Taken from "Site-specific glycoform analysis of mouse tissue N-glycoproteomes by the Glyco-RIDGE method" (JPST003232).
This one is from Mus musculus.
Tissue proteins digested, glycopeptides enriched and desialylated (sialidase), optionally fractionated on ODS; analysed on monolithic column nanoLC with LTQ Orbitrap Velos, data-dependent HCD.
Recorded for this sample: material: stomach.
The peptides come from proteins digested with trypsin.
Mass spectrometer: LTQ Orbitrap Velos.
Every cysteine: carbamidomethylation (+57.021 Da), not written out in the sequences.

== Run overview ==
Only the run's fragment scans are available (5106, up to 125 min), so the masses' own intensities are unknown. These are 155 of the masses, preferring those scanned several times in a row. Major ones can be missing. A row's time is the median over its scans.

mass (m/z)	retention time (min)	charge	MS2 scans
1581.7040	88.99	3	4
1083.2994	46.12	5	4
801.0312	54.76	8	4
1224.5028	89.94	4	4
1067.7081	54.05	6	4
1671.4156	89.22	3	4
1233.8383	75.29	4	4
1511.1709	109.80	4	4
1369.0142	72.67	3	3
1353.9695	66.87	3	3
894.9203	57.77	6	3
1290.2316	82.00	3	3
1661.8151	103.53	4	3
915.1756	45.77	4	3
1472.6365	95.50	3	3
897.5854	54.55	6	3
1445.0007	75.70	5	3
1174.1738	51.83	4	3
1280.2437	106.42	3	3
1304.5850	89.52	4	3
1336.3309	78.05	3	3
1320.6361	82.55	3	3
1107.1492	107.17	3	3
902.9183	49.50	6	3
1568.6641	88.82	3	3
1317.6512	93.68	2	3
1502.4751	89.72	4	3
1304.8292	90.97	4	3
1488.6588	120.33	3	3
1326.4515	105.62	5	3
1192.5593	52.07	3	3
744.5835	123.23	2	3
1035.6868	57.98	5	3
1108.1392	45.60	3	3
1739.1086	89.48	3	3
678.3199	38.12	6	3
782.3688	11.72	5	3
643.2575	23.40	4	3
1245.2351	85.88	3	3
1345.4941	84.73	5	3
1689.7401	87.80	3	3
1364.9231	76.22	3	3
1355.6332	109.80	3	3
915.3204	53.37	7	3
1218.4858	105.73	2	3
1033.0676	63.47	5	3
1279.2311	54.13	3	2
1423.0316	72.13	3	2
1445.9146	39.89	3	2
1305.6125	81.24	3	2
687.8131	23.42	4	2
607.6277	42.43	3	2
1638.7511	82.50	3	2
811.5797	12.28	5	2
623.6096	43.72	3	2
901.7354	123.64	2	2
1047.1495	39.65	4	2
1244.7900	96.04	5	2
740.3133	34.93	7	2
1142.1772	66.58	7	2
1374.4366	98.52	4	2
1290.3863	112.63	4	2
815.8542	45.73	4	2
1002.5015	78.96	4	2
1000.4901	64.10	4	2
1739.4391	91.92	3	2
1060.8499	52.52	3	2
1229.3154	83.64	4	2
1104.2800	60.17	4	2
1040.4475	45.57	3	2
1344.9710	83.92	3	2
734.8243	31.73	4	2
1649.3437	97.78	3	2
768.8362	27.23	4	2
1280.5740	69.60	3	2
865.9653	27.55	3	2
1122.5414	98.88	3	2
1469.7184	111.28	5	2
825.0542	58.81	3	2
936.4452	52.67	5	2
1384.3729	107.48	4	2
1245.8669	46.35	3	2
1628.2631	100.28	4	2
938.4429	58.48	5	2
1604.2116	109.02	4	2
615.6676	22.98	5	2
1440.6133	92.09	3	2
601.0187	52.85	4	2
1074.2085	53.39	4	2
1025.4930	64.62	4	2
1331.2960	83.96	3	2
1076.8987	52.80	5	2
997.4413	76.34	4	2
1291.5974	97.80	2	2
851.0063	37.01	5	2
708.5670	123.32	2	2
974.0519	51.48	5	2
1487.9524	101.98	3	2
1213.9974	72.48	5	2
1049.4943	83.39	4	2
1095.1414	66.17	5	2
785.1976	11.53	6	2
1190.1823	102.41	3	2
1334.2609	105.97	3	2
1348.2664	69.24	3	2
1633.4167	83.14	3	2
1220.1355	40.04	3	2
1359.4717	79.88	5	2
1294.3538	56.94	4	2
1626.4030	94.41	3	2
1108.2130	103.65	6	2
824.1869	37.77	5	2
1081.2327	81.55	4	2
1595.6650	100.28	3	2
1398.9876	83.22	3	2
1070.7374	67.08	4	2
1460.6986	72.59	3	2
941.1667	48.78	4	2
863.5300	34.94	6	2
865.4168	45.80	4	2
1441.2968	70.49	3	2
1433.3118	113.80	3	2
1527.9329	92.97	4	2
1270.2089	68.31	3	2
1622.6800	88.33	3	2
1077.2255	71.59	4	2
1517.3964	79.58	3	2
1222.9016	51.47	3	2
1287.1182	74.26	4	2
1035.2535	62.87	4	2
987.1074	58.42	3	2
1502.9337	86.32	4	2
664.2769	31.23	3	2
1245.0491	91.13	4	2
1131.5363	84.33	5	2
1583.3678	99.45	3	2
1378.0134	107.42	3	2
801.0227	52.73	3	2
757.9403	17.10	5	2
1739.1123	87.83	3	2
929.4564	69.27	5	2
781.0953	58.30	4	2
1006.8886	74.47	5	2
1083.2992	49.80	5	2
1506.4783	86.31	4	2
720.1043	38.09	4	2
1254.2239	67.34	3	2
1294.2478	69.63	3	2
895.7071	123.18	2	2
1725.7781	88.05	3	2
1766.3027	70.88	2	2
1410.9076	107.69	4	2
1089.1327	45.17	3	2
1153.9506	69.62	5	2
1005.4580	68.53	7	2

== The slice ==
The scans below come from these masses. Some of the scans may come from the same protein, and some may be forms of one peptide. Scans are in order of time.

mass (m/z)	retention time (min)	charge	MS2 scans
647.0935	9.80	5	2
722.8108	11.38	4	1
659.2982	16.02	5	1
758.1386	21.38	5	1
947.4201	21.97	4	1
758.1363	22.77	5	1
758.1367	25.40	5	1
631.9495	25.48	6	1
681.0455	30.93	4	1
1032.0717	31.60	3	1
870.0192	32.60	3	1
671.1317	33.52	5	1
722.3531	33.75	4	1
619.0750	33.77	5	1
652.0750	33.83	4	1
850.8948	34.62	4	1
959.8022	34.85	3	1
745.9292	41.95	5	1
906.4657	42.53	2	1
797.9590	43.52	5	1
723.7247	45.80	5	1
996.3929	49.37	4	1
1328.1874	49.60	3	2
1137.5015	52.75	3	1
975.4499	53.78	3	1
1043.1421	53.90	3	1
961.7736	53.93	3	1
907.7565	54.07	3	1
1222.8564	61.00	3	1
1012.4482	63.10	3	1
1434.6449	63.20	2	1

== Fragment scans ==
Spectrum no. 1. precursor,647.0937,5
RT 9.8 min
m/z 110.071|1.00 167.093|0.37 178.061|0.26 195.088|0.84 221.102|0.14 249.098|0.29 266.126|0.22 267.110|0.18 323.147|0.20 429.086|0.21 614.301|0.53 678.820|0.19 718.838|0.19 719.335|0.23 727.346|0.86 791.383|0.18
Ranking:
* GHQHQHQHQHEHEQPESGHRQQQSSGR | 60%
Protein: Truncated profilaggrin/filaggrin flaky tail mutant form (Flg, C1KG51), a common contaminant, if the peptide is right
Peaks accounted for: 110.071 (imm. H) | 727.346 (y13++) | 195.088 (b2) | 614.301 (y11++) | 167.093 (a2) | 249.098 (internal-HE-H2O) | 719.335 (y13-NH3++ M+1) | 266.126 (internal-HQ) | 323.147 (b3) | 718.838 (y13-NH3++) | 678.820 (y12++) | 791.383 (y14++) | 267.110 (internal-HE)

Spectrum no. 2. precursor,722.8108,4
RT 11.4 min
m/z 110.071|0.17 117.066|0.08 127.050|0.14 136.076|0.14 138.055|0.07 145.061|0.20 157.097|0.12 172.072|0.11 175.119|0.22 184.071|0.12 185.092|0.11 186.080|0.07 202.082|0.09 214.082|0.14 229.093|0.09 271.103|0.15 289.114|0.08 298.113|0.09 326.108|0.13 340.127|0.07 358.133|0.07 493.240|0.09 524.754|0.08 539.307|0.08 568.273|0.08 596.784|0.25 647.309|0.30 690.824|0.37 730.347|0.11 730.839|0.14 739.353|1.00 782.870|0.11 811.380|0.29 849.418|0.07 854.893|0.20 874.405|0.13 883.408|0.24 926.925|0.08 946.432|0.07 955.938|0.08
Ranking:
* GGGGNSSSSGSGSGSGSGSPSTGSSGSSSSPGARR | 90%
Protein: Aspartyl/asparaginyl beta-hydroxylase (Asph, Q8BSY0)
Peaks accounted for: 739.353 (y16++) | 690.824 (y15++) | 647.309 (y14++) | 811.380 (y18++) | 596.784 (y13++) | 883.408 (y20++) | 175.119 (y1) | 145.061 (internal-SG) | 854.893 (y19++) | 271.103 (internal-NSS-H2O) | 730.839 (y16-NH3++) | 127.050 (internal-SG-H2O) | 326.108 (b5-NH3) | 874.405 (y20-H2O++) | 157.097 (internal-SP-CO) | 184.071 (internal-NS-H2O) | 185.092 (internal-SP) | 730.347 (y16-H2O++) | 782.870 (y17++) | 172.072 (b3) | 202.082 (internal-NS) | 229.093 (b4) | 493.240 (y16+++) | 539.307 (y5-NH3) | 926.925 (y21++) | 568.273 (y12++) | 117.066 (internal-SG-CO) | 289.114 (internal-NSS) | 524.754 (y11++) | 946.432 (y22-H2O++)

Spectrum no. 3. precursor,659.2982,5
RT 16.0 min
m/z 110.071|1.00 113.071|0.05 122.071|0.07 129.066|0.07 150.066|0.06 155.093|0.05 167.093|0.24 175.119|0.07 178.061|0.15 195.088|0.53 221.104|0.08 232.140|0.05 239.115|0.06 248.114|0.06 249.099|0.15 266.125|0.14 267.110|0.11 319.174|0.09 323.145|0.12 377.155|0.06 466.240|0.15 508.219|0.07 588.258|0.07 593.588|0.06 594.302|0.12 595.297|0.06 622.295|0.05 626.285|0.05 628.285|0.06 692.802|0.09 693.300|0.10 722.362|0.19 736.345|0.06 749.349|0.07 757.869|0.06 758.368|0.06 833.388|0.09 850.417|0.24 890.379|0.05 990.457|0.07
Ranking:
* GHQHQHQHQHEHEQ[Deamidated]PESGHRQQQFSGR | 30%
* GHQHQHQHQ[Deamidated]HEHEQPESGHRQQQFSGR | 15%
* GHQHQHQHQHEHEQPESGHRQ[Deamidated]QQFSGR | 15%
* GHQHQHQ[Deamidated]HQHEHEQPESGHRQQQFSGR | 15%
Protein: a variant or close relative of Truncated profilaggrin/filaggrin flaky tail mutant form (Flg, C1KG51), a common contaminant, if the peptide is right
Peaks accounted for (best match): 110.071 (imm. H) | 195.088 (b2) | 167.093 (a2) | 850.417 (y7) | 722.362 (y6) | 249.099 (internal-HE-H2O) | 466.240 (y4) | 266.125 (internal-HQ) | 594.302 (y5) | 323.145 (b3) | 267.110 (internal-HE) | 693.300 (b11++ M+1) | 319.174 (y3) | 692.802 (b11++) | 833.388 (y7-NH3) | 175.119 (y1) | 990.457 (b8) | 588.258 (b5) | 239.115 (internal-HE-CO) | 628.285 (b10++) | 232.140 (y2) | 890.379 (b14++)

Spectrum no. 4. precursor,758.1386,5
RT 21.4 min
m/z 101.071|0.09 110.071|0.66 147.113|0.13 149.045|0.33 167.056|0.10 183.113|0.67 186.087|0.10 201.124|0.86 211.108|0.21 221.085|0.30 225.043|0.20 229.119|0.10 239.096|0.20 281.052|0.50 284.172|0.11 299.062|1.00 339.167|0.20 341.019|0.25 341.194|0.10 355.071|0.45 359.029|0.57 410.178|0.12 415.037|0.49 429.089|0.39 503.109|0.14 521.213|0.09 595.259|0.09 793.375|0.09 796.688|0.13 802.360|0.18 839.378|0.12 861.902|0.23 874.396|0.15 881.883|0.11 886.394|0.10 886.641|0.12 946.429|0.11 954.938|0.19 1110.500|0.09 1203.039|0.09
Ranking:
* EVQGSHQGQTDSQGQSSHWHQTDRQGQSSQQ[Deamidated]GHK | 20%
* EVQGSHQGQTDSQGQSSHWHQ[Deamidated]TDRQGQSSQQGHK | 20%
* EVQGSHQGQTDSQGQSSHWHQTDRQ[Deamidated]GQSSQQGHK | 15%
* EVQGSHQGQTDSQGQSSHWHQTDRQGQSSQ[Deamidated]QGHK | 15%
Protein: Repetin (Rptn, P97347), if the peptide is right
Peaks accounted for (best match): 201.124 (a2) | 110.071 (imm. H) | 861.902 (y15++) | 211.108 (b2-H2O) | 339.167 (b3-H2O) | 954.938 (y16++) | 802.360 (y21+++) | 147.113 (y1) | 410.178 (internal-QGSH) | 946.429 (y16-NH3++) | 284.172 (y2) | 341.194 (y3) | 229.119 (b2) | 793.375 (y14++) | 101.071 (imm. Q) | 1110.500 (y19++) | 1203.039 (y21++)

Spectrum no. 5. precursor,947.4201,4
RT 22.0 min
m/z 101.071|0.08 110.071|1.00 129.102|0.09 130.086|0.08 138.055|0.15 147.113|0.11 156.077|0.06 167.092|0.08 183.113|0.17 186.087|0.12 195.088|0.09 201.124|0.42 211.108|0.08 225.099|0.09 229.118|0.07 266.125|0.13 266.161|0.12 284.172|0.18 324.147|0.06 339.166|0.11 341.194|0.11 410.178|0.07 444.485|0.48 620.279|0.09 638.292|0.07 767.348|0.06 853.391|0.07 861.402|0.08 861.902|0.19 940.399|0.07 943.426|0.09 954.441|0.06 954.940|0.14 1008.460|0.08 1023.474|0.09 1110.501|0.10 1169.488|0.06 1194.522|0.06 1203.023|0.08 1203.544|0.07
Ranking:
* EVQGSHQGQTDSQGQSSHWHQTDRQGQSSQQ[Deamidated]GHK | 20%
* EVQGSHQGQTDSQGQSSHWHQTDRQ[Deamidated]GQSSQQGHK | 15%
* EVQGSHQGQTDSQGQSSHWHQ[Deamidated]TDRQGQSSQQGHK | 15%
* EVQGSHQGQTDSQGQSSHWHQTDRQGQSSQ[Deamidated]QGHK | 15%
Protein: Repetin (Rptn, P97347), if the peptide is right
Peaks accounted for (best match): 110.071 (imm. H) | 201.124 (a2) | 861.902 (y15++) | 284.172 (y2) | 954.940 (y16++) | 266.125 (internal-HQ) | 186.087 (internal-QG) | 266.161 (y2-H2O) | 341.194 (y3) | 147.113 (y1) | 339.166 (b3-H2O) | 1110.501 (y19++) | 129.102 (y1-H2O) | 1023.474 (y17++) | 225.099 (internal-SH) | 195.088 (internal-GH) | 620.279 (b6-H2O) | 211.108 (b2-H2O) | 101.071 (imm. Q) | 130.086 (y1-NH3) | 167.092 (internal-GH-CO) | 638.292 (b6) | 410.178 (internal-QGSH) | 229.118 (b2) | 853.391 (y15-NH3++) | 1194.522 (y21-NH3++) | 324.147 (internal-HW)

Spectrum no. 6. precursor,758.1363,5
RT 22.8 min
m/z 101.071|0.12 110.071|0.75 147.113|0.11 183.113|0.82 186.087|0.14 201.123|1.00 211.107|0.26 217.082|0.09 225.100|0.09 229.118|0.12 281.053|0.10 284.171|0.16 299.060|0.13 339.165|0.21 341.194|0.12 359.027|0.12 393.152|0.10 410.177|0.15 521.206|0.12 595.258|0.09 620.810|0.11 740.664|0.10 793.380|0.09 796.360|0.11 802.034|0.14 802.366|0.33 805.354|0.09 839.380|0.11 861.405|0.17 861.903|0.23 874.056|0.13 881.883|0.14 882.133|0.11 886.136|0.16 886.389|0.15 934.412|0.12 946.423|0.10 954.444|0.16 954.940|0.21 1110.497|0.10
Ranking:
* EVQGSHQGQTDSQGQSSHWHQ[Deamidated]TDRQGQSSQQGHK | 40%
* EVQGSHQGQTDSQGQSSHWHQTDRQGQSSQQ[Deamidated]GHK | 5%
* EVQGSHQGQTDSQGQSSHWHQTDRQ[Deamidated]GQSSQQGHK | 5%
* EVQGSHQGQTDSQGQSSHWHQTDRQGQSSQ[Deamidated]QGHK | 5%
Protein: Repetin (Rptn, P97347), if the peptide is right
Peaks accounted for (best match): 201.123 (a2) | 110.071 (imm. H) | 802.366 (y21+++) | 211.107 (b2-H2O) | 861.903 (y15++) | 339.165 (b3-H2O) | 954.940 (y16++) | 284.171 (y2) | 410.177 (internal-QGSH) | 186.087 (internal-QG) | 874.056 (y23+++) | 341.194 (y3) | 229.118 (b2) | 934.412 (b9-NH3) | 101.071 (imm. Q) | 147.113 (y1) | 620.810 (y11++) | 740.664 (y19+++) | 946.423 (y16-NH3++) | 1110.497 (y19++) | 793.380 (y14++) | 805.354 (b8-H2O) | 217.082 (internal-TD) | 225.100 (internal-SH)

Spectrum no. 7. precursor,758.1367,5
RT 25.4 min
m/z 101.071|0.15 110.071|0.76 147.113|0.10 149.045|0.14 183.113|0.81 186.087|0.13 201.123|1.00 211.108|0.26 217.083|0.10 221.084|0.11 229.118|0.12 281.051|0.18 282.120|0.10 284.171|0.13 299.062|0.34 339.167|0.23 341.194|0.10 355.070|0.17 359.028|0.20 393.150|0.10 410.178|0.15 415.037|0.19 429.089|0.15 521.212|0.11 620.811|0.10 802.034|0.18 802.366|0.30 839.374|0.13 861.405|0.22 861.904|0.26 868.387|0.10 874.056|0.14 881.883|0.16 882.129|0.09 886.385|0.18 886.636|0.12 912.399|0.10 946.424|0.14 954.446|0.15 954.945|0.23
Ranking:
* EVQGSHQGQ[Deamidated]TDSQGQSSHWHQTDRQGQSSQQGHK | 10%
* EVQGSHQ[Deamidated]GQTDSQGQSSHWHQTDRQGQSSQQGHK | 10%
* EVQGSHQGQTDSQ[Deamidated]GQSSHWHQTDRQGQSSQQGHK | 10%
* EVQGSHQGQTDSQGQ[Deamidated]SSHWHQTDRQGQSSQQGHK | 10%
Protein: Repetin (Rptn, P97347), if the peptide is right
Peaks accounted for (best match): 201.123 (a2) | 110.071 (imm. H) | 802.366 (y21+++ M+1) | 861.904 (y15++ M+1) | 211.108 (b2-H2O) | 954.945 (y16++ M+1) | 339.167 (b3-H2O) | 861.405 (y15++) | 802.034 (y21+++) | 954.446 (y16++) | 410.178 (internal-QGSH) | 101.071 (imm. Q) | 284.171 (y2) | 229.118 (b2) | 341.194 (y3) | 620.811 (y11++) | 282.120 (internal-GSH) | 147.113 (y1)

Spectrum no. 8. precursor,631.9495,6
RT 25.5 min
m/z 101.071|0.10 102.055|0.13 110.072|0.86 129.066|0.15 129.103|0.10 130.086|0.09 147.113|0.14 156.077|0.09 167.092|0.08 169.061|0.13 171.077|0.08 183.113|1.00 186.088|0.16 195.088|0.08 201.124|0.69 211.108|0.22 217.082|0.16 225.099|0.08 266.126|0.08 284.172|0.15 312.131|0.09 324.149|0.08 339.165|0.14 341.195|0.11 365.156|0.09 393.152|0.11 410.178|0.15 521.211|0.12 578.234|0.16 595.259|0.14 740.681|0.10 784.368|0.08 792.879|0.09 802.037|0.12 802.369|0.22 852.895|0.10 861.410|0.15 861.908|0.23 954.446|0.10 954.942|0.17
Ranking:
* EVQGSHQGQ[Deamidated]TDSQGQSSHWHQTDRQGQSSQQGHK | 10%
* EVQGSHQ[Deamidated]GQTDSQGQSSHWHQTDRQGQSSQQGHK | 10%
* EVQGSHQGQTDSQ[Deamidated]GQSSHWHQTDRQGQSSQQGHK | 10%
* EVQGSHQGQTDSQGQ[Deamidated]SSHWHQTDRQGQSSQQGHK | 10%
Protein: Repetin (Rptn, P97347), if the peptide is right
Peaks accounted for (best match): 110.072 (imm. H) | 201.124 (a2) | 861.908 (y15++ M+1) | 211.108 (b2-H2O) | 802.369 (y21+++ M+1) | 954.942 (y16++ M+1) | 217.082 (internal-TD) | 186.088 (internal-QG) | 284.172 (y2) | 410.178 (internal-QGSH) | 861.410 (y15++) | 339.165 (b3-H2O) | 147.113 (y1) | 102.055 (a1) | 802.037 (y21+++) | 341.195 (y3) | 101.071 (imm. Q) | 954.446 (y16++) | 129.103 (y1-H2O) | 852.895 (y15-NH3++) | 130.086 (y1-NH3) | 312.131 (internal-SSH) | 792.879 (y14++) | 784.368 (y14-NH3++) | 225.099 (internal-SH) | 167.092 (internal-GH-CO) | 266.126 (internal-HQ) | 324.149 (internal-HW) | 195.088 (internal-GH)

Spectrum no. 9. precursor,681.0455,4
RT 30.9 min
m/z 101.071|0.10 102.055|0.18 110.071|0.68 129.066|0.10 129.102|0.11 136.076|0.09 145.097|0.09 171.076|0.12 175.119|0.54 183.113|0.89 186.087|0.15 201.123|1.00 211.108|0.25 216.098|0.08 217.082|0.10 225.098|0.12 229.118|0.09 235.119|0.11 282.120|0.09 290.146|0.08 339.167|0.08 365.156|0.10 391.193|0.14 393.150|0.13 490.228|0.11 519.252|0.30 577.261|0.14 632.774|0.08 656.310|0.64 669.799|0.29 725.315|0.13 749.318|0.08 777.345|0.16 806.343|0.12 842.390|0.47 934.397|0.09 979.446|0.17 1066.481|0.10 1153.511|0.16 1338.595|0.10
Ranking:
* EVQGSHQ[Deamidated]GQTDSQGQSSHWHQTDR | 60%
* EVQGSHQGQ[Deamidated]TDSQGQSSHWHQTDR | 20%
* EVQ[Deamidated]GSHQGQTDSQGQSSHWHQTDR | 10%
Protein: Repetin (Rptn, P97347)
Peaks accounted for (best match): 201.123 (a2) | 110.071 (imm. H) | 656.310 (y5) | 175.119 (y1) | 842.390 (y6) | 519.252 (y4) | 669.799 (y11++) | 211.108 (b2-H2O) | 102.055 (a1) | 979.446 (y7) | 1153.511 (y9) | 777.345 (y13++) | 186.087 (internal-QG) | 391.193 (y3) | 577.261 (y9++) | 725.315 (y12-NH3++) | 225.098 (internal-SH) | 806.343 (b8-H2O) | 490.228 (y7++) | 1066.481 (y8) | 1338.595 (y11) | 217.082 (internal-TD) | 101.071 (imm. Q) | 282.120 (internal-GSH) | 229.118 (b2) | 934.397 (b9-H2O) | 216.098 (internal-SQ) | 632.774 (y10-NH3++) | 339.167 (b3-H2O) | 290.146 (y2) | 749.318 (b7-H2O)

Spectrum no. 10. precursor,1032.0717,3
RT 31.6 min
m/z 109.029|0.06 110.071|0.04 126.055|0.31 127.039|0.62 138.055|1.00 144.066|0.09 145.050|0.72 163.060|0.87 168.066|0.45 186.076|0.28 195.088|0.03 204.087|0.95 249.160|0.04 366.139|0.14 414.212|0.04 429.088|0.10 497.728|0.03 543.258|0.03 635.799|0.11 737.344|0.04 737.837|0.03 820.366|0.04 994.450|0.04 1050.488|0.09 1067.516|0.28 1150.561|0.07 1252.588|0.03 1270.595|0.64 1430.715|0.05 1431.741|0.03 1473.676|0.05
Ranking:
* YIHEN[Glycan:HexNAc2Hex10]YTK | 90%
Protein: Procollagen-lysine,2-oxoglutarate 5-dioxygenase 1 (Plod1, Q9R0E2)
Peaks accounted for: 138.055 (oxonium HexNAc fragment) | 204.087 (oxonium HexNAc) | 1270.595 (Y1) | 168.066 (oxonium HexNAc-2H2O) | 186.076 (oxonium HexNAc-H2O) | 1067.516 (Y0) | 366.139 (oxonium HexHexNAc) | 635.799 (Y1++) | 144.066 (oxonium HexNAc fragment) | 1473.676 (Y2) | 737.344 (Y2++) | 249.160 (a2) | 414.212 (b3) | 110.071 (imm. H) | 820.366 (b6) | 543.258 (b4)

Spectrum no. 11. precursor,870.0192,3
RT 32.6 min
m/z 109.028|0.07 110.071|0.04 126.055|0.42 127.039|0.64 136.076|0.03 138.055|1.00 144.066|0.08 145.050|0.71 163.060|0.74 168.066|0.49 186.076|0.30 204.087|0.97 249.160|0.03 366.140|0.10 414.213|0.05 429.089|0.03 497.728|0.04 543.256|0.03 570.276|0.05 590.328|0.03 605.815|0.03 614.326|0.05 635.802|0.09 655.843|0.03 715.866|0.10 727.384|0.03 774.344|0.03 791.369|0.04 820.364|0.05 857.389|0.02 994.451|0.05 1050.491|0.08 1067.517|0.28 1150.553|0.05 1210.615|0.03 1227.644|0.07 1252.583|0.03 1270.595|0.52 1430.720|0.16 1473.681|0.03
Ranking:
* YIHEN[Glycan:HexNAc2Hex7]YTK | 90%
Protein: Procollagen-lysine,2-oxoglutarate 5-dioxygenase 1 (Plod1, Q9R0E2)
Peaks accounted for: 138.055 (oxonium HexNAc fragment) | 204.087 (oxonium HexNAc) | 1270.595 (Y1) | 168.066 (oxonium HexNAc-2H2O) | 186.076 (oxonium HexNAc-H2O) | 1067.517 (Y0) | 366.140 (oxonium HexHexNAc) | 635.802 (Y1++) | 144.066 (oxonium HexNAc fragment) | 414.213 (b3) | 820.364 (b6) | 791.369 (y6) | 110.071 (imm. H) | 1473.681 (Y2) | 249.160 (a2) | 774.344 (y6-NH3) | 136.076 (imm. Y) | 543.256 (b4)

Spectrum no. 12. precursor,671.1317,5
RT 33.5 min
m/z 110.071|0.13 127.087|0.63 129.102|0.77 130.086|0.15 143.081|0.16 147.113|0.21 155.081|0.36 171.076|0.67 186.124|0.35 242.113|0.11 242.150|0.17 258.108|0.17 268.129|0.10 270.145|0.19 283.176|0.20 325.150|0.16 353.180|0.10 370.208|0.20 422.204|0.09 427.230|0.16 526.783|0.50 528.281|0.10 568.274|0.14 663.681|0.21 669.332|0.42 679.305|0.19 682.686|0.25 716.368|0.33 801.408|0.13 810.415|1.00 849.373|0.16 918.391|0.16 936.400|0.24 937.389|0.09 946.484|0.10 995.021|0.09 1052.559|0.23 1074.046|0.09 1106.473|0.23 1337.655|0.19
Ranking:
* GPP[Oxidation]GPP[Oxidation]GSP[Oxidation]GSP[Oxidation]GVTGPSGKPGKP[Oxidation]GDHGRP[Oxidation]GQSGLK | 35%
Protein: Collagen alpha-1(XII) chain (Col12a1, Q60847), if the peptide is right
Peaks accounted for: 810.415 (y16++) | 129.102 (y1-H2O) | 171.076 (internal-P[Oxidation]G) | 127.087 (a2) | 526.783 (y10++) | 669.332 (y13++) | 155.081 (b2) | 186.124 (internal-GK) | 716.368 (y22+++) | 682.686 (y21+++) | 936.400 (b11) | 1106.473 (b13) | 1052.559 (y10) | 663.681 (y20+++) | 147.113 (y1) | 370.208 (internal-PSGK) | 283.176 (internal-GKP) | 1337.655 (y13) | 270.145 (internal-P[Oxidation]GV) | 679.305 (b8) | 242.150 (internal-KP[Oxidation]) | 258.108 (internal-P[Oxidation]GS) | 325.150 (b4) | 143.081 (internal-P[Oxidation]G-CO) | 849.373 (b10) | 918.391 (b11-H2O) | 130.086 (y1-NH3) | 568.274 (internal-PGKP[Oxidation]GD) | 801.408 (y16-H2O++) | 110.071 (imm. H) | 242.113 (internal-GPS) | 946.484 (y19++) | 268.129 (b3) | 422.204 (b5) | 995.021 (y20++) | 1074.046 (y22++)

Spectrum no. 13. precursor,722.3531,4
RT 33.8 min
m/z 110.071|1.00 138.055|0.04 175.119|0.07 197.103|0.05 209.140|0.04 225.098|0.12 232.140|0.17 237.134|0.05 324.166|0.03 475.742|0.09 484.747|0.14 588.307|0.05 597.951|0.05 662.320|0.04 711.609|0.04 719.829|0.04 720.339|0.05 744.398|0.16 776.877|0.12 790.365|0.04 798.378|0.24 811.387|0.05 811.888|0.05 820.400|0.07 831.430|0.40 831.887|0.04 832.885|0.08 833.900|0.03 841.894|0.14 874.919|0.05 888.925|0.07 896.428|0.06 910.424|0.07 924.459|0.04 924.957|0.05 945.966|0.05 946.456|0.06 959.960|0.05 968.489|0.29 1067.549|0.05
Ranking:
* RDRPRQ[Deamidated]PSPSQSSDSHVHSGVQVEGR | 40%
* RDRPRQPSPSQ[Deamidated]SSDSHVHSGVQVEGR | 40%
Protein: Truncated profilaggrin/filaggrin flaky tail mutant form (Flg, C1KG51), a common contaminant, if the peptide is right
Peaks accounted for (best match): 110.071 (imm. H) | 831.430 (y8) | 968.489 (y9) | 798.378 (b14++) | 232.140 (y2) | 744.398 (y7) | 841.894 (b15++) | 484.747 (y9++) | 225.098 (internal-SH) | 475.742 (y9-H2O++) | 832.885 (b15-H2O++) | 175.119 (y1) | 820.400 (y23+++) | 910.424 (b16++) | 237.134 (internal-HV) | 1067.549 (y10) | 197.103 (internal-SH-CO) | 588.307 (y5) | 959.960 (b17++) | 209.140 (internal-HV-CO) | 324.166 (internal-SHV)

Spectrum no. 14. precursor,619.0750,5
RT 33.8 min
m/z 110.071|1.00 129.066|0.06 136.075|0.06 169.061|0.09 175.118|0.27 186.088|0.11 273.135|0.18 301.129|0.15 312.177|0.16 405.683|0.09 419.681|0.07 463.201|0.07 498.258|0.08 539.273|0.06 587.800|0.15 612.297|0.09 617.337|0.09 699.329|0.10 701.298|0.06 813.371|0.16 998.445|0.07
Ranking:
* HYGQTGGHSLSSHQGQTDSQGQNSNWHR | 90%
Protein: Repetin (Rptn, P97347)
Peaks accounted for: 110.071 (imm. H) | 175.118 (y1) | 273.135 (a2) | 312.177 (y2) | 813.371 (y6) | 301.129 (b2) | 186.088 (internal-GQ) | 699.329 (y5) | 612.297 (y4) | 498.258 (y3) | 998.445 (y8) | 419.681 (b8++) | 463.201 (b9++) | 701.298 (b7) | 136.075 (imm. Y)

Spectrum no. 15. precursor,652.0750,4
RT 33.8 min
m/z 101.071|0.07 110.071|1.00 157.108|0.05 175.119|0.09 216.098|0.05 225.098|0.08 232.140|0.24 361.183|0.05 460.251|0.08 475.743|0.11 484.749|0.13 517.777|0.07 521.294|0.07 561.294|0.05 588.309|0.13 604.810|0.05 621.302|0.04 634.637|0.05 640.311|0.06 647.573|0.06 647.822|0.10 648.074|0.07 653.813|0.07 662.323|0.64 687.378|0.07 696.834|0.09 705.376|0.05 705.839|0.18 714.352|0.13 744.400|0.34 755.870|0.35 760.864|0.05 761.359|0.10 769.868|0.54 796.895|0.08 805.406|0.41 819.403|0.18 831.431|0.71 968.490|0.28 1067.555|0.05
Ranking:
* RPRQPSPSQSSDSQVHSGVQVEGR | 99%
Protein: Truncated profilaggrin/filaggrin flaky tail mutant form (Flg, C1KG51), a common contaminant
Peaks accounted for: 110.071 (imm. H) | 831.431 (y8) | 662.323 (b12++) | 769.868 (b14++) | 744.400 (y7) | 968.490 (y9) | 232.140 (y2) | 705.839 (b13++) | 819.403 (b15++) | 484.749 (y9++) | 588.309 (y5) | 475.743 (y9-H2O++) | 761.359 (b14-NH3++) | 647.822 (precursor-NH3++++) | 696.834 (b13-H2O++) | 175.119 (y1) | 225.098 (internal-HS) | 460.251 (y4) | 687.378 (y6) | 653.813 (b12-NH3++) | 517.777 (b9++) | 521.294 (b4-NH3) | 101.071 (imm. Q) | 648.074 (precursor-NH3++++ M+1) | 647.573 (precursor-H2O++++) | 640.311 (b18+++) | 760.864 (b14-H2O++) | 705.376 (b6-NH3) | 216.098 (internal-SQ) | 157.108 (y1-H2O) | 361.183 (y3) | 604.810 (b11++) | 1067.555 (y10) | 561.294 (b10++) | 621.302 (b17+++)

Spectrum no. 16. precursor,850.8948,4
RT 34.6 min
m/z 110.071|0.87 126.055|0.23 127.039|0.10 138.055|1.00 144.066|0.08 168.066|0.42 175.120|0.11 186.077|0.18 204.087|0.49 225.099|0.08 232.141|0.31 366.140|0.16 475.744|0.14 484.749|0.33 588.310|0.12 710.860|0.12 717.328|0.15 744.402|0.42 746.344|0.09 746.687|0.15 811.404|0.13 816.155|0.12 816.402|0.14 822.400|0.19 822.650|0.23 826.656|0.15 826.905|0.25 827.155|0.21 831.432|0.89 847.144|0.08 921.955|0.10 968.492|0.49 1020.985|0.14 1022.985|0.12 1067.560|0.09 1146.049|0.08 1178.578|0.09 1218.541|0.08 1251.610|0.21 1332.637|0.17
Ranking:
* RGVSGSQASDSEGHSDFSEGQAVGAHRQSGAGQR at M+1 | 60%
Protein: a variant or close relative of Truncated profilaggrin/filaggrin flaky tail mutant form (Flg, C1KG51), a common contaminant, if the peptide is right
Peaks accounted for: 110.071 (imm. H) | 1022.985 (y20++) | 175.120 (y1) | 921.955 (y18++) | 1067.560 (y10) | 1218.541 (b13)

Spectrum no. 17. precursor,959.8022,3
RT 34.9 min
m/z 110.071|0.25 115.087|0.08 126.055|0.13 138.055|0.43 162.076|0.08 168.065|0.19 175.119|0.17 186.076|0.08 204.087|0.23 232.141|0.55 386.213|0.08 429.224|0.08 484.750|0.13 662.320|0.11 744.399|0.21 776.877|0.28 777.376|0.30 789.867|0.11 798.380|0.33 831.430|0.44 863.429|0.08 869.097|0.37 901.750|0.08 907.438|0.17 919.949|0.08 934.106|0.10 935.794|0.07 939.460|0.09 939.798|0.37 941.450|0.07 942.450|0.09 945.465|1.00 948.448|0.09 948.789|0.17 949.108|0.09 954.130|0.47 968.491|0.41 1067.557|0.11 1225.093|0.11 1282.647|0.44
Against scan 15, this peptide measures about 272.11 Da heavier. The peaks in common include that scan's y1, y2, y7, y8, y9, y9++ and y10. Shifted by that mass, divided by the ion's charge: scan 15's b12++ to 798.380 (b14++ here).
Ranking:
* RDRPRQ[Deamidated]PSPSQSSDSQVHSGVQVEGR | 70%
* RDRPRQPSPSQ[Deamidated]SSDSQVHSGVQVEGR | 20%
Protein: Truncated profilaggrin/filaggrin flaky tail mutant form (Flg, C1KG51), a common contaminant
Peaks accounted for (best match): 232.141 (y2) | 954.130 (precursor-NH3+++) | 1282.647 (y12) | 831.430 (y8) | 968.491 (y9) | 798.380 (b14++) | 777.376 (y15-H2O++) | 110.071 (imm. H) | 744.399 (y7) | 175.119 (y1) | 484.750 (y9++) | 789.867 (b14-NH3++) | 1067.557 (y10) | 942.450 (y18++)

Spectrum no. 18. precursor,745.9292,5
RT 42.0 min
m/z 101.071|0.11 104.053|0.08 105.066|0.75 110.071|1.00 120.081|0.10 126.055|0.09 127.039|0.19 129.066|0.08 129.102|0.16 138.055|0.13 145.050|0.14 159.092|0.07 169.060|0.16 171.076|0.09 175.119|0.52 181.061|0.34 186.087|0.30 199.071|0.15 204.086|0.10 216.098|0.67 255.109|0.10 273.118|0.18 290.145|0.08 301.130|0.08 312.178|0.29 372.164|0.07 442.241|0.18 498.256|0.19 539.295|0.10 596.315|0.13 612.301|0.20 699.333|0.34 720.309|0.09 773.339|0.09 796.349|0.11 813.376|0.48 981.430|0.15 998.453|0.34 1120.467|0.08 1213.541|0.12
Compared with scan 14, the neutral mass is about 634.27 Da heavier. Recurring here: scan 14's y1, y2, y3, y4, y5, y6 and y8.
Ranking:
* SQGQSFHYGQTGGHSLSSHQGQTDSQGQNSNWHR | 90%
Protein: Repetin (Rptn, P97347)
Peaks accounted for: 110.071 (imm. H) | 216.098 (b2) | 175.119 (y1) | 813.376 (y6) | 998.453 (y8) | 699.333 (y5) | 186.087 (internal-QG) | 312.178 (y2) | 612.301 (y4) | 498.256 (y3) | 273.118 (b3) | 981.430 (y8-NH3) | 199.071 (b2-NH3) | 1213.541 (y10) | 796.349 (y6-NH3) | 101.071 (imm. Q) | 255.109 (b3-H2O) | 120.081 (imm. F) | 301.130 (internal-HY) | 1120.467 (b10) | 372.164 (internal-SFH) | 159.092 (imm. W)

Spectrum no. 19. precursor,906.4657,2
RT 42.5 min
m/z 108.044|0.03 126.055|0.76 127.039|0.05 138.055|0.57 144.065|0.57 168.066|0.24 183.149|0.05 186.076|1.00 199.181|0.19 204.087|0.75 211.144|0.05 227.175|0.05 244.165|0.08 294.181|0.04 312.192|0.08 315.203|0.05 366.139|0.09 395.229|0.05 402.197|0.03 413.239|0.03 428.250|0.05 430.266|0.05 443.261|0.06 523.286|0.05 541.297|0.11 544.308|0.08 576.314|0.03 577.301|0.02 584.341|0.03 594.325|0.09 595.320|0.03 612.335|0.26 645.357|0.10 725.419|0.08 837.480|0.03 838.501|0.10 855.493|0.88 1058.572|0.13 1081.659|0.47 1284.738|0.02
Ranking:
* LIPLTTQAPK plus O-linked sugar of composition HexNAc2Hex2 (+730.264 Da), site not determined | 90%
Protein: Collagen alpha-1(XII) chain (Col12a1, Q60847)
Peaks accounted for: 186.076 (oxonium HexNAc-H2O) | 855.493 (y8) | 204.087 (oxonium HexNAc) | 138.055 (oxonium HexNAc fragment) | 144.065 (oxonium HexNAc fragment) | 1081.659 (Y0) | 612.335 (internal-PLTTQA) | 168.066 (oxonium HexNAc-2H2O) | 199.181 (a2) | 541.297 (internal-PLTTQ) | 838.501 (b8) | 645.357 (y6) | 366.139 (oxonium HexHexNAc) | 544.308 (y5) | 312.192 (internal-PLT) | 244.165 (y2) | 443.261 (y4) | 211.144 (internal-IP) | 315.203 (y3) | 428.250 (y8++) | 183.149 (internal-IP-CO) | 227.175 (b2) | 294.181 (internal-PLT-H2O) | 402.197 (internal-TTQA) | 413.239 (internal-PLTT) | 837.480 (y8-H2O) | 1284.738 (Y1)

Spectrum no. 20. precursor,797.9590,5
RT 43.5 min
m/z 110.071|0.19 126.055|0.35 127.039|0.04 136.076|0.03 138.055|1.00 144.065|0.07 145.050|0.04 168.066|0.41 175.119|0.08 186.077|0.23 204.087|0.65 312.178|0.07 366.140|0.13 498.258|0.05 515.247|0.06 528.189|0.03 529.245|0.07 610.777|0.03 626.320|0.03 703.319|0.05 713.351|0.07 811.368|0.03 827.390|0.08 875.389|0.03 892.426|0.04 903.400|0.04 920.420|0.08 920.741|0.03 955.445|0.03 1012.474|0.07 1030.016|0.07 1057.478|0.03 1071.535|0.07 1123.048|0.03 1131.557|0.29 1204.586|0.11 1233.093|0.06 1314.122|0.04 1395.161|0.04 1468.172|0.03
Ranking:
* TDRQGQSFHYGQTGGQGLSSHQGQTDSQGQNSQWHR | 90%
Protein: Repetin (Rptn, P97347)
Peaks accounted for: 110.071 (imm. H) | 920.420 (b8) | 175.119 (y1) | 827.390 (y6) | 529.245 (b9++) | 312.178 (y2) | 713.351 (y5) | 1012.474 (y8) | 498.258 (y3) | 703.319 (b12++) | 903.400 (b17++) | 892.426 (a8) | 955.445 (y7) | 1057.478 (b9) | 610.777 (b10++) | 136.076 (imm. Y) | 626.320 (y4)

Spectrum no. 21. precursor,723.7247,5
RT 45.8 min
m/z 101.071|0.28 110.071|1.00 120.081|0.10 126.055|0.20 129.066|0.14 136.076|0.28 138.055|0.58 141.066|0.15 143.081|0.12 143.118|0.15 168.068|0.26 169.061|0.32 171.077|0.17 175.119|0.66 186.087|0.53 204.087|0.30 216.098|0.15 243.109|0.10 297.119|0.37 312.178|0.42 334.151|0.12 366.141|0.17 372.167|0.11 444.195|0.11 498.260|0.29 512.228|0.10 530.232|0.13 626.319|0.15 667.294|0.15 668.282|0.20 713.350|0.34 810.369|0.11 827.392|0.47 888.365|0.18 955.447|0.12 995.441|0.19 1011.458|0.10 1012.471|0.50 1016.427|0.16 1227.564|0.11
Ranking:
* QGQSFHYGQTGGQGLSSHQGQTDSQGQNSQWHR at M+1 | 90%
Protein: Repetin (Rptn, P97347)
Peaks accounted for: 110.071 (imm. H) | 175.119 (y1) | 186.087 (b2) | 1012.471 (y8) | 827.392 (y6) | 312.178 (y2) | 297.119 (b3-NH3) | 713.350 (y5) | 169.061 (b2-NH3) | 498.260 (y3) | 101.071 (a1) | 136.076 (imm. Y) | 668.282 (b6-NH3) | 995.441 (y8-NH3) | 888.365 (b8-NH3) | 1016.427 (b9-NH3) | 667.294 (b6-H2O) | 216.098 (internal-QS) | 626.319 (y4) | 530.232 (b5-H2O) | 955.447 (y7) | 334.151 (b6-H2O++) | 372.167 (internal-SFH) | 810.369 (y6-NH3) | 1227.564 (y10) | 444.195 (b8-H2O++) | 120.081 (imm. F) | 243.109 (internal-QN)

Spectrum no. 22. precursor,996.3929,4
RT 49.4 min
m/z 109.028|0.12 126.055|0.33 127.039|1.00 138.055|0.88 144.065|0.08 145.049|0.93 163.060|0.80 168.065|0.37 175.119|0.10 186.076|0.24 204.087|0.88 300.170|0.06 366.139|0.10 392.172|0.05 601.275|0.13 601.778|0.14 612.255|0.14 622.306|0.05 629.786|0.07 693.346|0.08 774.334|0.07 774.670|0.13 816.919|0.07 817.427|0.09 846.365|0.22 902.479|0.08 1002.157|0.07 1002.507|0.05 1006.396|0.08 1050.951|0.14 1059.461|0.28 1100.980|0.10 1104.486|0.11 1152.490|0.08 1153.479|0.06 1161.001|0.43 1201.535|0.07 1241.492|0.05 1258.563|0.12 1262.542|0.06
Ranking:
* IWQGHAN[Glycan:HexNAc2Hex9]ASFCPHGYGCR | 90%
Protein: Laminin subunit alpha-5 (Lama5, Q61001)
Peaks accounted for: 204.087 (oxonium HexNAc) | 138.055 (oxonium HexNAc fragment) | 1161.001 (Y1++) | 168.065 (oxonium HexNAc-2H2O) | 1059.461 (Y0++) | 186.076 (oxonium HexNAc-H2O) | 846.365 (y7) | 612.255 (y5) | 774.670 (Y1+++ M+1) | 366.139 (oxonium HexHexNAc) | 175.119 (y1) | 144.065 (oxonium HexNAc fragment) | 1006.396 (y8) | 693.346 (b6) | 774.334 (Y1+++) | 300.170 (b2) | 1262.542 (Y2++) | 392.172 (y3) | 622.306 (b5)

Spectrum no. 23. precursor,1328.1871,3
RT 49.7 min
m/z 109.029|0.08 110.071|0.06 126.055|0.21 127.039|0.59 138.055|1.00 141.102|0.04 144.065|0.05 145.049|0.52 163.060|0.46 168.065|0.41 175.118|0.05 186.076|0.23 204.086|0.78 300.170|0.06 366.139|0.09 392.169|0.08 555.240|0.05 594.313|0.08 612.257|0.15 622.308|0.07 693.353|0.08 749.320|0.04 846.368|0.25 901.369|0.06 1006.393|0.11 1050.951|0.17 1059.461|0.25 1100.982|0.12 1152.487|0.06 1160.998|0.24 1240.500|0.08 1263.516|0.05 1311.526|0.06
Ranking:
* IWQGHAN[Glycan:HexNAc2Hex9]ASFCPHGYGCR | 90%
Protein: Laminin subunit alpha-5 (Lama5, Q61001)
Peaks accounted for: 138.055 (oxonium HexNAc fragment) | 204.086 (oxonium HexNAc) | 168.065 (oxonium HexNAc-2H2O) | 1059.461 (Y0++) | 846.368 (y7) | 1160.998 (Y1++) | 186.076 (oxonium HexNAc-H2O) | 612.257 (y5) | 1006.393 (y8) | 366.139 (oxonium HexHexNAc) | 392.169 (y3) | 1240.500 (y10) | 594.313 (a5) | 693.353 (b6) | 622.308 (b5) | 300.170 (b2) | 901.369 (y16-NH3++) | 1311.526 (y11) | 110.071 (imm. H) | 144.065 (oxonium HexNAc fragment) | 175.118 (y1) | 555.240 (y4) | 749.320 (y6)

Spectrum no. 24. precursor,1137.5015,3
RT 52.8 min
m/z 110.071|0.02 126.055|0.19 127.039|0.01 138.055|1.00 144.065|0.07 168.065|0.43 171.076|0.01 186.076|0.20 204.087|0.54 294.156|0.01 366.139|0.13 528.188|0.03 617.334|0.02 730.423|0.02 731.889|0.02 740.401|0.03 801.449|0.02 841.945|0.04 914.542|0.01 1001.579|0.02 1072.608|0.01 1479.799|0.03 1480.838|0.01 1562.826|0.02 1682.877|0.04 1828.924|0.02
Ranking:
* GVHN[Glycan:HexNAc4Hex6Fuc1]ASLALSANIGR | 90%
Protein: Laminin subunit alpha-5 (Lama5, Q61001)
Peaks accounted for: 138.055 (oxonium HexNAc fragment) | 204.087 (oxonium HexNAc) | 168.065 (oxonium HexNAc-2H2O) | 186.076 (oxonium HexNAc-H2O) | 366.139 (oxonium HexHexNAc) | 144.065 (oxonium HexNAc fragment) | 1682.877 (Y1) | 841.945 (Y1++) | 1479.799 (Y0) | 740.401 (Y0++) | 528.188 (oxonium Hex2HexNAc) | 110.071 (imm. H) | 1001.579 (y10) | 1828.924 (Y1+Fuc) | 801.449 (y8) | 617.334 (y6) | 730.423 (y7) | 1072.608 (y11) | 914.542 (y9) | 294.156 (b3)

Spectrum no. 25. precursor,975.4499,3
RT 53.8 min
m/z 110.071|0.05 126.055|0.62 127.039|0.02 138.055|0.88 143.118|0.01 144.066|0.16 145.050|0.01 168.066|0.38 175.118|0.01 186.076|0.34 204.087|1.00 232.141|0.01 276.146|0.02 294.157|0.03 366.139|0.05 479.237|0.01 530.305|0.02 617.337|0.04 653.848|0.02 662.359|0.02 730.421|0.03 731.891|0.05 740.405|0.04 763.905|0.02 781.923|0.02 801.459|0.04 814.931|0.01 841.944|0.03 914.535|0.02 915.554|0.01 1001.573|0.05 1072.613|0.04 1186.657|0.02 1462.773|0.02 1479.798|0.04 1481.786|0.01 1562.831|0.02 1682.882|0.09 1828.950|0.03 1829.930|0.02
Ranking:
* GVHN[Glycan:HexNAc4Hex3Fuc1]ASLALSANIGR | 90%
Protein: Laminin subunit alpha-5 (Lama5, Q61001)
Peaks accounted for: 204.087 (oxonium HexNAc) | 138.055 (oxonium HexNAc fragment) | 168.066 (oxonium HexNAc-2H2O) | 186.076 (oxonium HexNAc-H2O) | 144.066 (oxonium HexNAc fragment) | 1682.882 (Y1) | 366.139 (oxonium HexHexNAc) | 110.071 (imm. H) | 1001.573 (y10) | 801.459 (y8) | 1072.613 (y11) | 740.405 (Y0++) | 1479.798 (Y0) | 617.337 (y6) | 294.157 (b3) | 841.944 (Y1++) | 730.421 (y7) | 1828.950 (Y1+Fuc) | 276.146 (b3-H2O) | 914.535 (y9) | 530.305 (y5) | 662.359 (y13++) | 653.848 (y13-NH3++) | 1186.657 (y12) | 479.237 (b5) | 232.141 (y2) | 175.118 (y1)

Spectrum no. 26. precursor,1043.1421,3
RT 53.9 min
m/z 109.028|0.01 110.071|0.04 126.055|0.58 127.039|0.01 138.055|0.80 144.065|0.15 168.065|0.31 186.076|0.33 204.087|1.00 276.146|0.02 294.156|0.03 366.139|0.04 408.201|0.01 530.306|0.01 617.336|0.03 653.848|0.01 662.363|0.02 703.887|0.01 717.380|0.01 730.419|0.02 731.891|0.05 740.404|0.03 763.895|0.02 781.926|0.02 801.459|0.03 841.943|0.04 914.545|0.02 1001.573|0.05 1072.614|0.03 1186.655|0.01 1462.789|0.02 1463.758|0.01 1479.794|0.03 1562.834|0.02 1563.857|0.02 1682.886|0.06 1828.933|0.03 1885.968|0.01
Ranking:
* GVHN[Glycan:HexNAc5Hex3Fuc1]ASLALSANIGR | 90%
Protein: Laminin subunit alpha-5 (Lama5, Q61001)
Peaks accounted for: 204.087 (oxonium HexNAc) | 138.055 (oxonium HexNAc fragment) | 186.076 (oxonium HexNAc-H2O) | 168.065 (oxonium HexNAc-2H2O) | 144.065 (oxonium HexNAc fragment) | 1682.886 (Y1) | 1001.573 (y10) | 110.071 (imm. H) | 366.139 (oxonium HexHexNAc) | 841.943 (Y1++) | 1072.614 (y11) | 1479.794 (Y0) | 617.336 (y6) | 801.459 (y8) | 740.404 (Y0++) | 294.156 (b3) | 1828.933 (Y1+Fuc) | 730.419 (y7) | 914.545 (y9) | 276.146 (b3-H2O) | 662.363 (y13++) | 653.848 (y13-NH3++) | 408.201 (b4) | 1885.968 (Y2) | 1186.655 (y12) | 530.306 (y5)

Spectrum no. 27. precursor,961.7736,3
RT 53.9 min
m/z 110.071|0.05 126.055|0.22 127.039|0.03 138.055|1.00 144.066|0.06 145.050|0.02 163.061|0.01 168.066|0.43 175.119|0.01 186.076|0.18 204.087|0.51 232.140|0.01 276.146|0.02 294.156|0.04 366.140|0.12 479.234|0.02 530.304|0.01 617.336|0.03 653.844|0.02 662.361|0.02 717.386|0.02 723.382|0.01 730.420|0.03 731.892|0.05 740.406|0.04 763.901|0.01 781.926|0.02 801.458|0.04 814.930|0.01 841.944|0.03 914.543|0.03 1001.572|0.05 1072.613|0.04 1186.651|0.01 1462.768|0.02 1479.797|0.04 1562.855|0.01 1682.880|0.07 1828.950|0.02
Ranking:
* GVHN[Glycan:HexNAc3Hex4Fuc1]ASLALSANIGR | 90%
Protein: Laminin subunit alpha-5 (Lama5, Q61001)
Peaks accounted for: 138.055 (oxonium HexNAc fragment) | 204.087 (oxonium HexNAc) | 168.066 (oxonium HexNAc-2H2O) | 186.076 (oxonium HexNAc-H2O) | 366.140 (oxonium HexHexNAc) | 1682.880 (Y1) | 144.066 (oxonium HexNAc fragment) | 110.071 (imm. H) | 1001.572 (y10) | 1479.797 (Y0) | 740.406 (Y0++) | 801.458 (y8) | 1072.613 (y11) | 294.156 (b3) | 617.336 (y6) | 730.420 (y7) | 841.944 (Y1++) | 914.543 (y9) | 276.146 (b3-H2O) | 662.361 (y13++) | 1828.950 (Y1+Fuc) | 653.844 (y13-NH3++) | 479.234 (b5) | 1186.651 (y12) | 232.140 (y2) | 530.304 (y5) | 175.119 (y1)

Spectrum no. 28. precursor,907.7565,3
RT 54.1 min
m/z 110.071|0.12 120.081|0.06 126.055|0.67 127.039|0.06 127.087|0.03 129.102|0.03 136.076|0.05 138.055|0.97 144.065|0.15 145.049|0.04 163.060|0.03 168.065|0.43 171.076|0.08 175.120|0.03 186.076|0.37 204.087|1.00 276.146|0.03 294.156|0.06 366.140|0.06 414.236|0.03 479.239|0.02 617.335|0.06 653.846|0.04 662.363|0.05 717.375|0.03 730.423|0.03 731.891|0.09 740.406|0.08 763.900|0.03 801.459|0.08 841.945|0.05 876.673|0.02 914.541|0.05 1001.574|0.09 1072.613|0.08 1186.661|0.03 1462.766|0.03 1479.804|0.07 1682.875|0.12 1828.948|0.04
Ranking:
* GVHN[Glycan:HexNAc3Hex3Fuc1]ASLALSANIGR | 90%
Protein: Laminin subunit alpha-5 (Lama5, Q61001)
Peaks accounted for: 204.087 (oxonium HexNAc) | 138.055 (oxonium HexNAc fragment) | 168.065 (oxonium HexNAc-2H2O) | 186.076 (oxonium HexNAc-H2O) | 144.065 (oxonium HexNAc fragment) | 1682.875 (Y1) | 110.071 (imm. H) | 1001.574 (y10) | 1072.613 (y11) | 740.406 (Y0++) | 801.459 (y8) | 1479.804 (Y0) | 617.335 (y6) | 294.156 (b3) | 366.140 (oxonium HexHexNAc) | 841.945 (Y1++) | 662.363 (y13++) | 914.541 (y9) | 653.846 (y13-NH3++) | 1828.948 (Y1+Fuc) | 730.423 (y7) | 276.146 (b3-H2O) | 1186.661 (y12) | 129.102 (a2) | 175.120 (y1) | 479.239 (b5)

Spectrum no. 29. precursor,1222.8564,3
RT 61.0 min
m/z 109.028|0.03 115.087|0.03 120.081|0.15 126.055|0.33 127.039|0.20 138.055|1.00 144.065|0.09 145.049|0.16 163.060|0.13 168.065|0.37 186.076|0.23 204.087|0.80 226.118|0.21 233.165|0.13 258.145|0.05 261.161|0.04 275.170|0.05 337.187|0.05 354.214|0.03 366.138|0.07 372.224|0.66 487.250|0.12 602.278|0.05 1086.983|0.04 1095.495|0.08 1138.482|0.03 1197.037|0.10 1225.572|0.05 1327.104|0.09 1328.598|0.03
Ranking:
* FLPSN[Glycan:HexNAc2Hex5]NTAPRVDCTFQDDPQK | 90%
Protein: Potassium-transporting ATPase subunit beta (Atp4b, P50992)
Peaks accounted for: 138.055 (oxonium HexNAc fragment) | 204.087 (oxonium HexNAc) | 372.224 (y3) | 168.065 (oxonium HexNAc-2H2O) | 186.076 (oxonium HexNAc-H2O) | 226.118 (internal-PQ) | 120.081 (imm. F) | 233.165 (a2) | 487.250 (y4) | 144.065 (oxonium HexNAc fragment) | 1327.104 (Y1++) | 1095.495 (y19++) | 366.138 (oxonium HexHexNAc) | 275.170 (y2) | 258.145 (y2-NH3) | 602.278 (y5) | 1225.572 (Y0++) | 1086.983 (y19-NH3++) | 261.161 (b2) | 1138.482 (y9) | 354.214 (y3-H2O)

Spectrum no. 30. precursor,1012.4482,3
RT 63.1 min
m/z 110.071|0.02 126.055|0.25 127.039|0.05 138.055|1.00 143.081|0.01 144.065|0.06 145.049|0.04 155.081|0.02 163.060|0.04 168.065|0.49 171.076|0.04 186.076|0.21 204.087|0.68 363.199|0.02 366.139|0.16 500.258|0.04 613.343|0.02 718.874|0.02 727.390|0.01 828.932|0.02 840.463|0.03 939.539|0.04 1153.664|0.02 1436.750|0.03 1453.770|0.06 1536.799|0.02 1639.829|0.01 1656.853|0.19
Ranking:
* GN[Glycan:HexNAc3Hex6]ETIVNLIHSTR | 90%
Protein: Carboxypeptidase E (Cpe, Q00493)
Peaks accounted for: 138.055 (oxonium HexNAc fragment) | 204.087 (oxonium HexNAc) | 168.065 (oxonium HexNAc-2H2O) | 186.076 (oxonium HexNAc-H2O) | 1656.853 (Y1) | 366.139 (oxonium HexHexNAc) | 144.065 (oxonium HexNAc fragment) | 1453.770 (Y0) | 500.258 (y4) | 939.539 (y8) | 840.463 (y7) | 613.343 (y5) | 828.932 (Y1++) | 363.199 (y3) | 1153.664 (y10) | 110.071 (imm. H) | 727.390 (Y0++)

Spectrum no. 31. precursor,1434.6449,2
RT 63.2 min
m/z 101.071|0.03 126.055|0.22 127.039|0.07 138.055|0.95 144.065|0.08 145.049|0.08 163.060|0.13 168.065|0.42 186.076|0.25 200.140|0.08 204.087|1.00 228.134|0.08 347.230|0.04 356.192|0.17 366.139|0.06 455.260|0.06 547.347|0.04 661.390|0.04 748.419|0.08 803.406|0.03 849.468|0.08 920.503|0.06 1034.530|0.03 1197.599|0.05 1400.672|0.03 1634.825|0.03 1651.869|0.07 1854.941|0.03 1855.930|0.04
Ranking:
* NLQVYN[Glycan:HexNAc2Hex5]ATSNSLTVK | 90%
Protein: Collagen alpha-1(XII) chain (Col12a1, Q60847)
Peaks accounted for: 204.087 (oxonium HexNAc) | 138.055 (oxonium HexNAc fragment) | 168.065 (oxonium HexNAc-2H2O) | 186.076 (oxonium HexNAc-H2O) | 356.192 (b3) | 748.419 (y7) | 849.468 (y8) | 200.140 (a2) | 228.134 (b2) | 144.065 (oxonium HexNAc fragment) | 1651.869 (Y0) | 920.503 (y9) | 455.260 (b4) | 366.139 (oxonium HexHexNAc) | 1197.599 (y11) | 661.390 (y6) | 347.230 (y3) | 1855.930 (Y1 M+1) | 547.347 (y5) | 1854.941 (Y1) | 803.406 (b7) | 101.071 (imm. Q)

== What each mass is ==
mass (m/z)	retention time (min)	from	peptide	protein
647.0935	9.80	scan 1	GHQHQHQHQHEHEQPESGHRQQQSSGR (uncertain)	Flg, a contaminant, if the peptide is right
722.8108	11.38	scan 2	GGGGNSSSSGSGSGSGSGSPSTGSSGSSSSPGARR	Asph
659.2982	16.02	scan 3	GHQHQHQHQHEHEQ[Deamidated]PESGHRQQQFSGR (only a guess)	a variant or close relative of Flg, a contaminant, if the peptide is right
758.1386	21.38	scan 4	EVQGSHQGQTDSQGQSSHWHQTDRQGQSSQQ[Deamidated]GHK (only a guess)	Rptn, if the peptide is right
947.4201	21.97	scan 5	EVQGSHQGQTDSQGQSSHWHQTDRQGQSSQQ[Deamidated]GHK (only a guess)	Rptn, if the peptide is right
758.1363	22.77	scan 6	EVQGSHQGQTDSQGQSSHWHQ[Deamidated]TDRQGQSSQQGHK (only a guess)	Rptn, if the peptide is right
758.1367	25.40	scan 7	EVQGSHQGQ[Deamidated]TDSQGQSSHWHQTDRQGQSSQQGHK (only a guess)	Rptn, if the peptide is right
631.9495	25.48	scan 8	EVQGSHQGQ[Deamidated]TDSQGQSSHWHQTDRQGQSSQQGHK (only a guess)	Rptn, if the peptide is right
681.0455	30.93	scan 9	EVQGSHQ[Deamidated]GQTDSQGQSSHWHQTDR (uncertain)	Rptn
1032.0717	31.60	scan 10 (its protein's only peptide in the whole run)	YIHEN[Glycan:HexNAc2Hex10]YTK	Plod1 (rests on one peptide)
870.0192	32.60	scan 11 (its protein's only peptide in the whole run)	YIHEN[Glycan:HexNAc2Hex7]YTK	Plod1 (rests on one peptide)
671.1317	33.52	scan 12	GPP[Oxidation]GPP[Oxidation]GSP[Oxidation]GSP[Oxidation]GVTGPSGKPGKP[Oxidation]GDHGRP[Oxidation]GQSGLK (only a guess)	Col12a1, if the peptide is right
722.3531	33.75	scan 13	RDRPRQ[Deamidated]PSPSQSSDSHVHSGVQVEGR (only a guess)	Flg, a contaminant, if the peptide is right
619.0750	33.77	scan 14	HYGQTGGHSLSSHQGQTDSQGQNSNWHR	Rptn
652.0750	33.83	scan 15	RPRQPSPSQSSDSQVHSGVQVEGR	Flg, a contaminant
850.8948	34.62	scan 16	RGVSGSQASDSEGHSDFSEGQAVGAHRQSGAGQR at M+1 (uncertain)	a variant or close relative of Flg, a contaminant, if the peptide is right
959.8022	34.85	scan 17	RDRPRQ[Deamidated]PSPSQSSDSQVHSGVQVEGR (uncertain)	Flg, a contaminant
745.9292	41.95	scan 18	SQGQSFHYGQTGGHSLSSHQGQTDSQGQNSNWHR	Rptn
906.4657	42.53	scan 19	LIPLTTQAPK + O-linked sugar of composition HexNAc2Hex2 (+730.264 Da) (site open)	Col12a1
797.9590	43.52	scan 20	TDRQGQSFHYGQTGGQGLSSHQGQTDSQGQNSQWHR	Rptn
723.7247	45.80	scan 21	QGQSFHYGQTGGQGLSSHQGQTDSQGQNSQWHR at M+1	Rptn
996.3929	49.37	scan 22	IWQGHAN[Glycan:HexNAc2Hex9]ASFCPHGYGCR	Lama5
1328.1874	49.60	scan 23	IWQGHAN[Glycan:HexNAc2Hex9]ASFCPHGYGCR	Lama5
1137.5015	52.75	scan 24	GVHN[Glycan:HexNAc4Hex6Fuc1]ASLALSANIGR	Lama5
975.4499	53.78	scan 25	GVHN[Glycan:HexNAc4Hex3Fuc1]ASLALSANIGR	Lama5
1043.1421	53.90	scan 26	GVHN[Glycan:HexNAc5Hex3Fuc1]ASLALSANIGR	Lama5
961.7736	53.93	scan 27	GVHN[Glycan:HexNAc3Hex4Fuc1]ASLALSANIGR	Lama5
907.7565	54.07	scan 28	GVHN[Glycan:HexNAc3Hex3Fuc1]ASLALSANIGR	Lama5
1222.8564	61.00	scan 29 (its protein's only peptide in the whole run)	FLPSN[Glycan:HexNAc2Hex5]NTAPRVDCTFQDDPQK	Atp4b (rests on one peptide)
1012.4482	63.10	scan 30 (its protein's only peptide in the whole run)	GN[Glycan:HexNAc3Hex6]ETIVNLIHSTR	Cpe (rests on one peptide)
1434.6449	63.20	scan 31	NLQVYN[Glycan:HexNAc2Hex5]ATSNSLTVK	Col12a1

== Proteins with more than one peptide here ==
- Scans 9, 14, 18, 20 and 21: 5 peptides of Repetin (Rptn, P97347). These scans cover residues 492-525, 613-636 and 778-813 of its 1118 residues. Scans 4, 5, 6, 7 and 8 may belong here too.
- Scans 15 and 17: 2 peptides of Truncated profilaggrin/filaggrin flaky tail mutant form (Flg, C1KG51), a common contaminant. These scans cover residues 315-340 of its 1920 residues. Scans 1, 3, 13 and 16 may belong here too.
- Scans 19 and 31: 2 peptides of Collagen alpha-1(XII) chain (Col12a1, Q60847). These scans cover residues 1746-1755 and 1760-1774 of its 3120 residues. Scan 12 may belong here too.
- Scans 22, 23, 24, 25, 26, 27 and 28: 2 peptides of Laminin subunit alpha-5 (Lama5, Q61001). These scans cover residues 1329-1346 and 2706-2720 of its 3718 residues.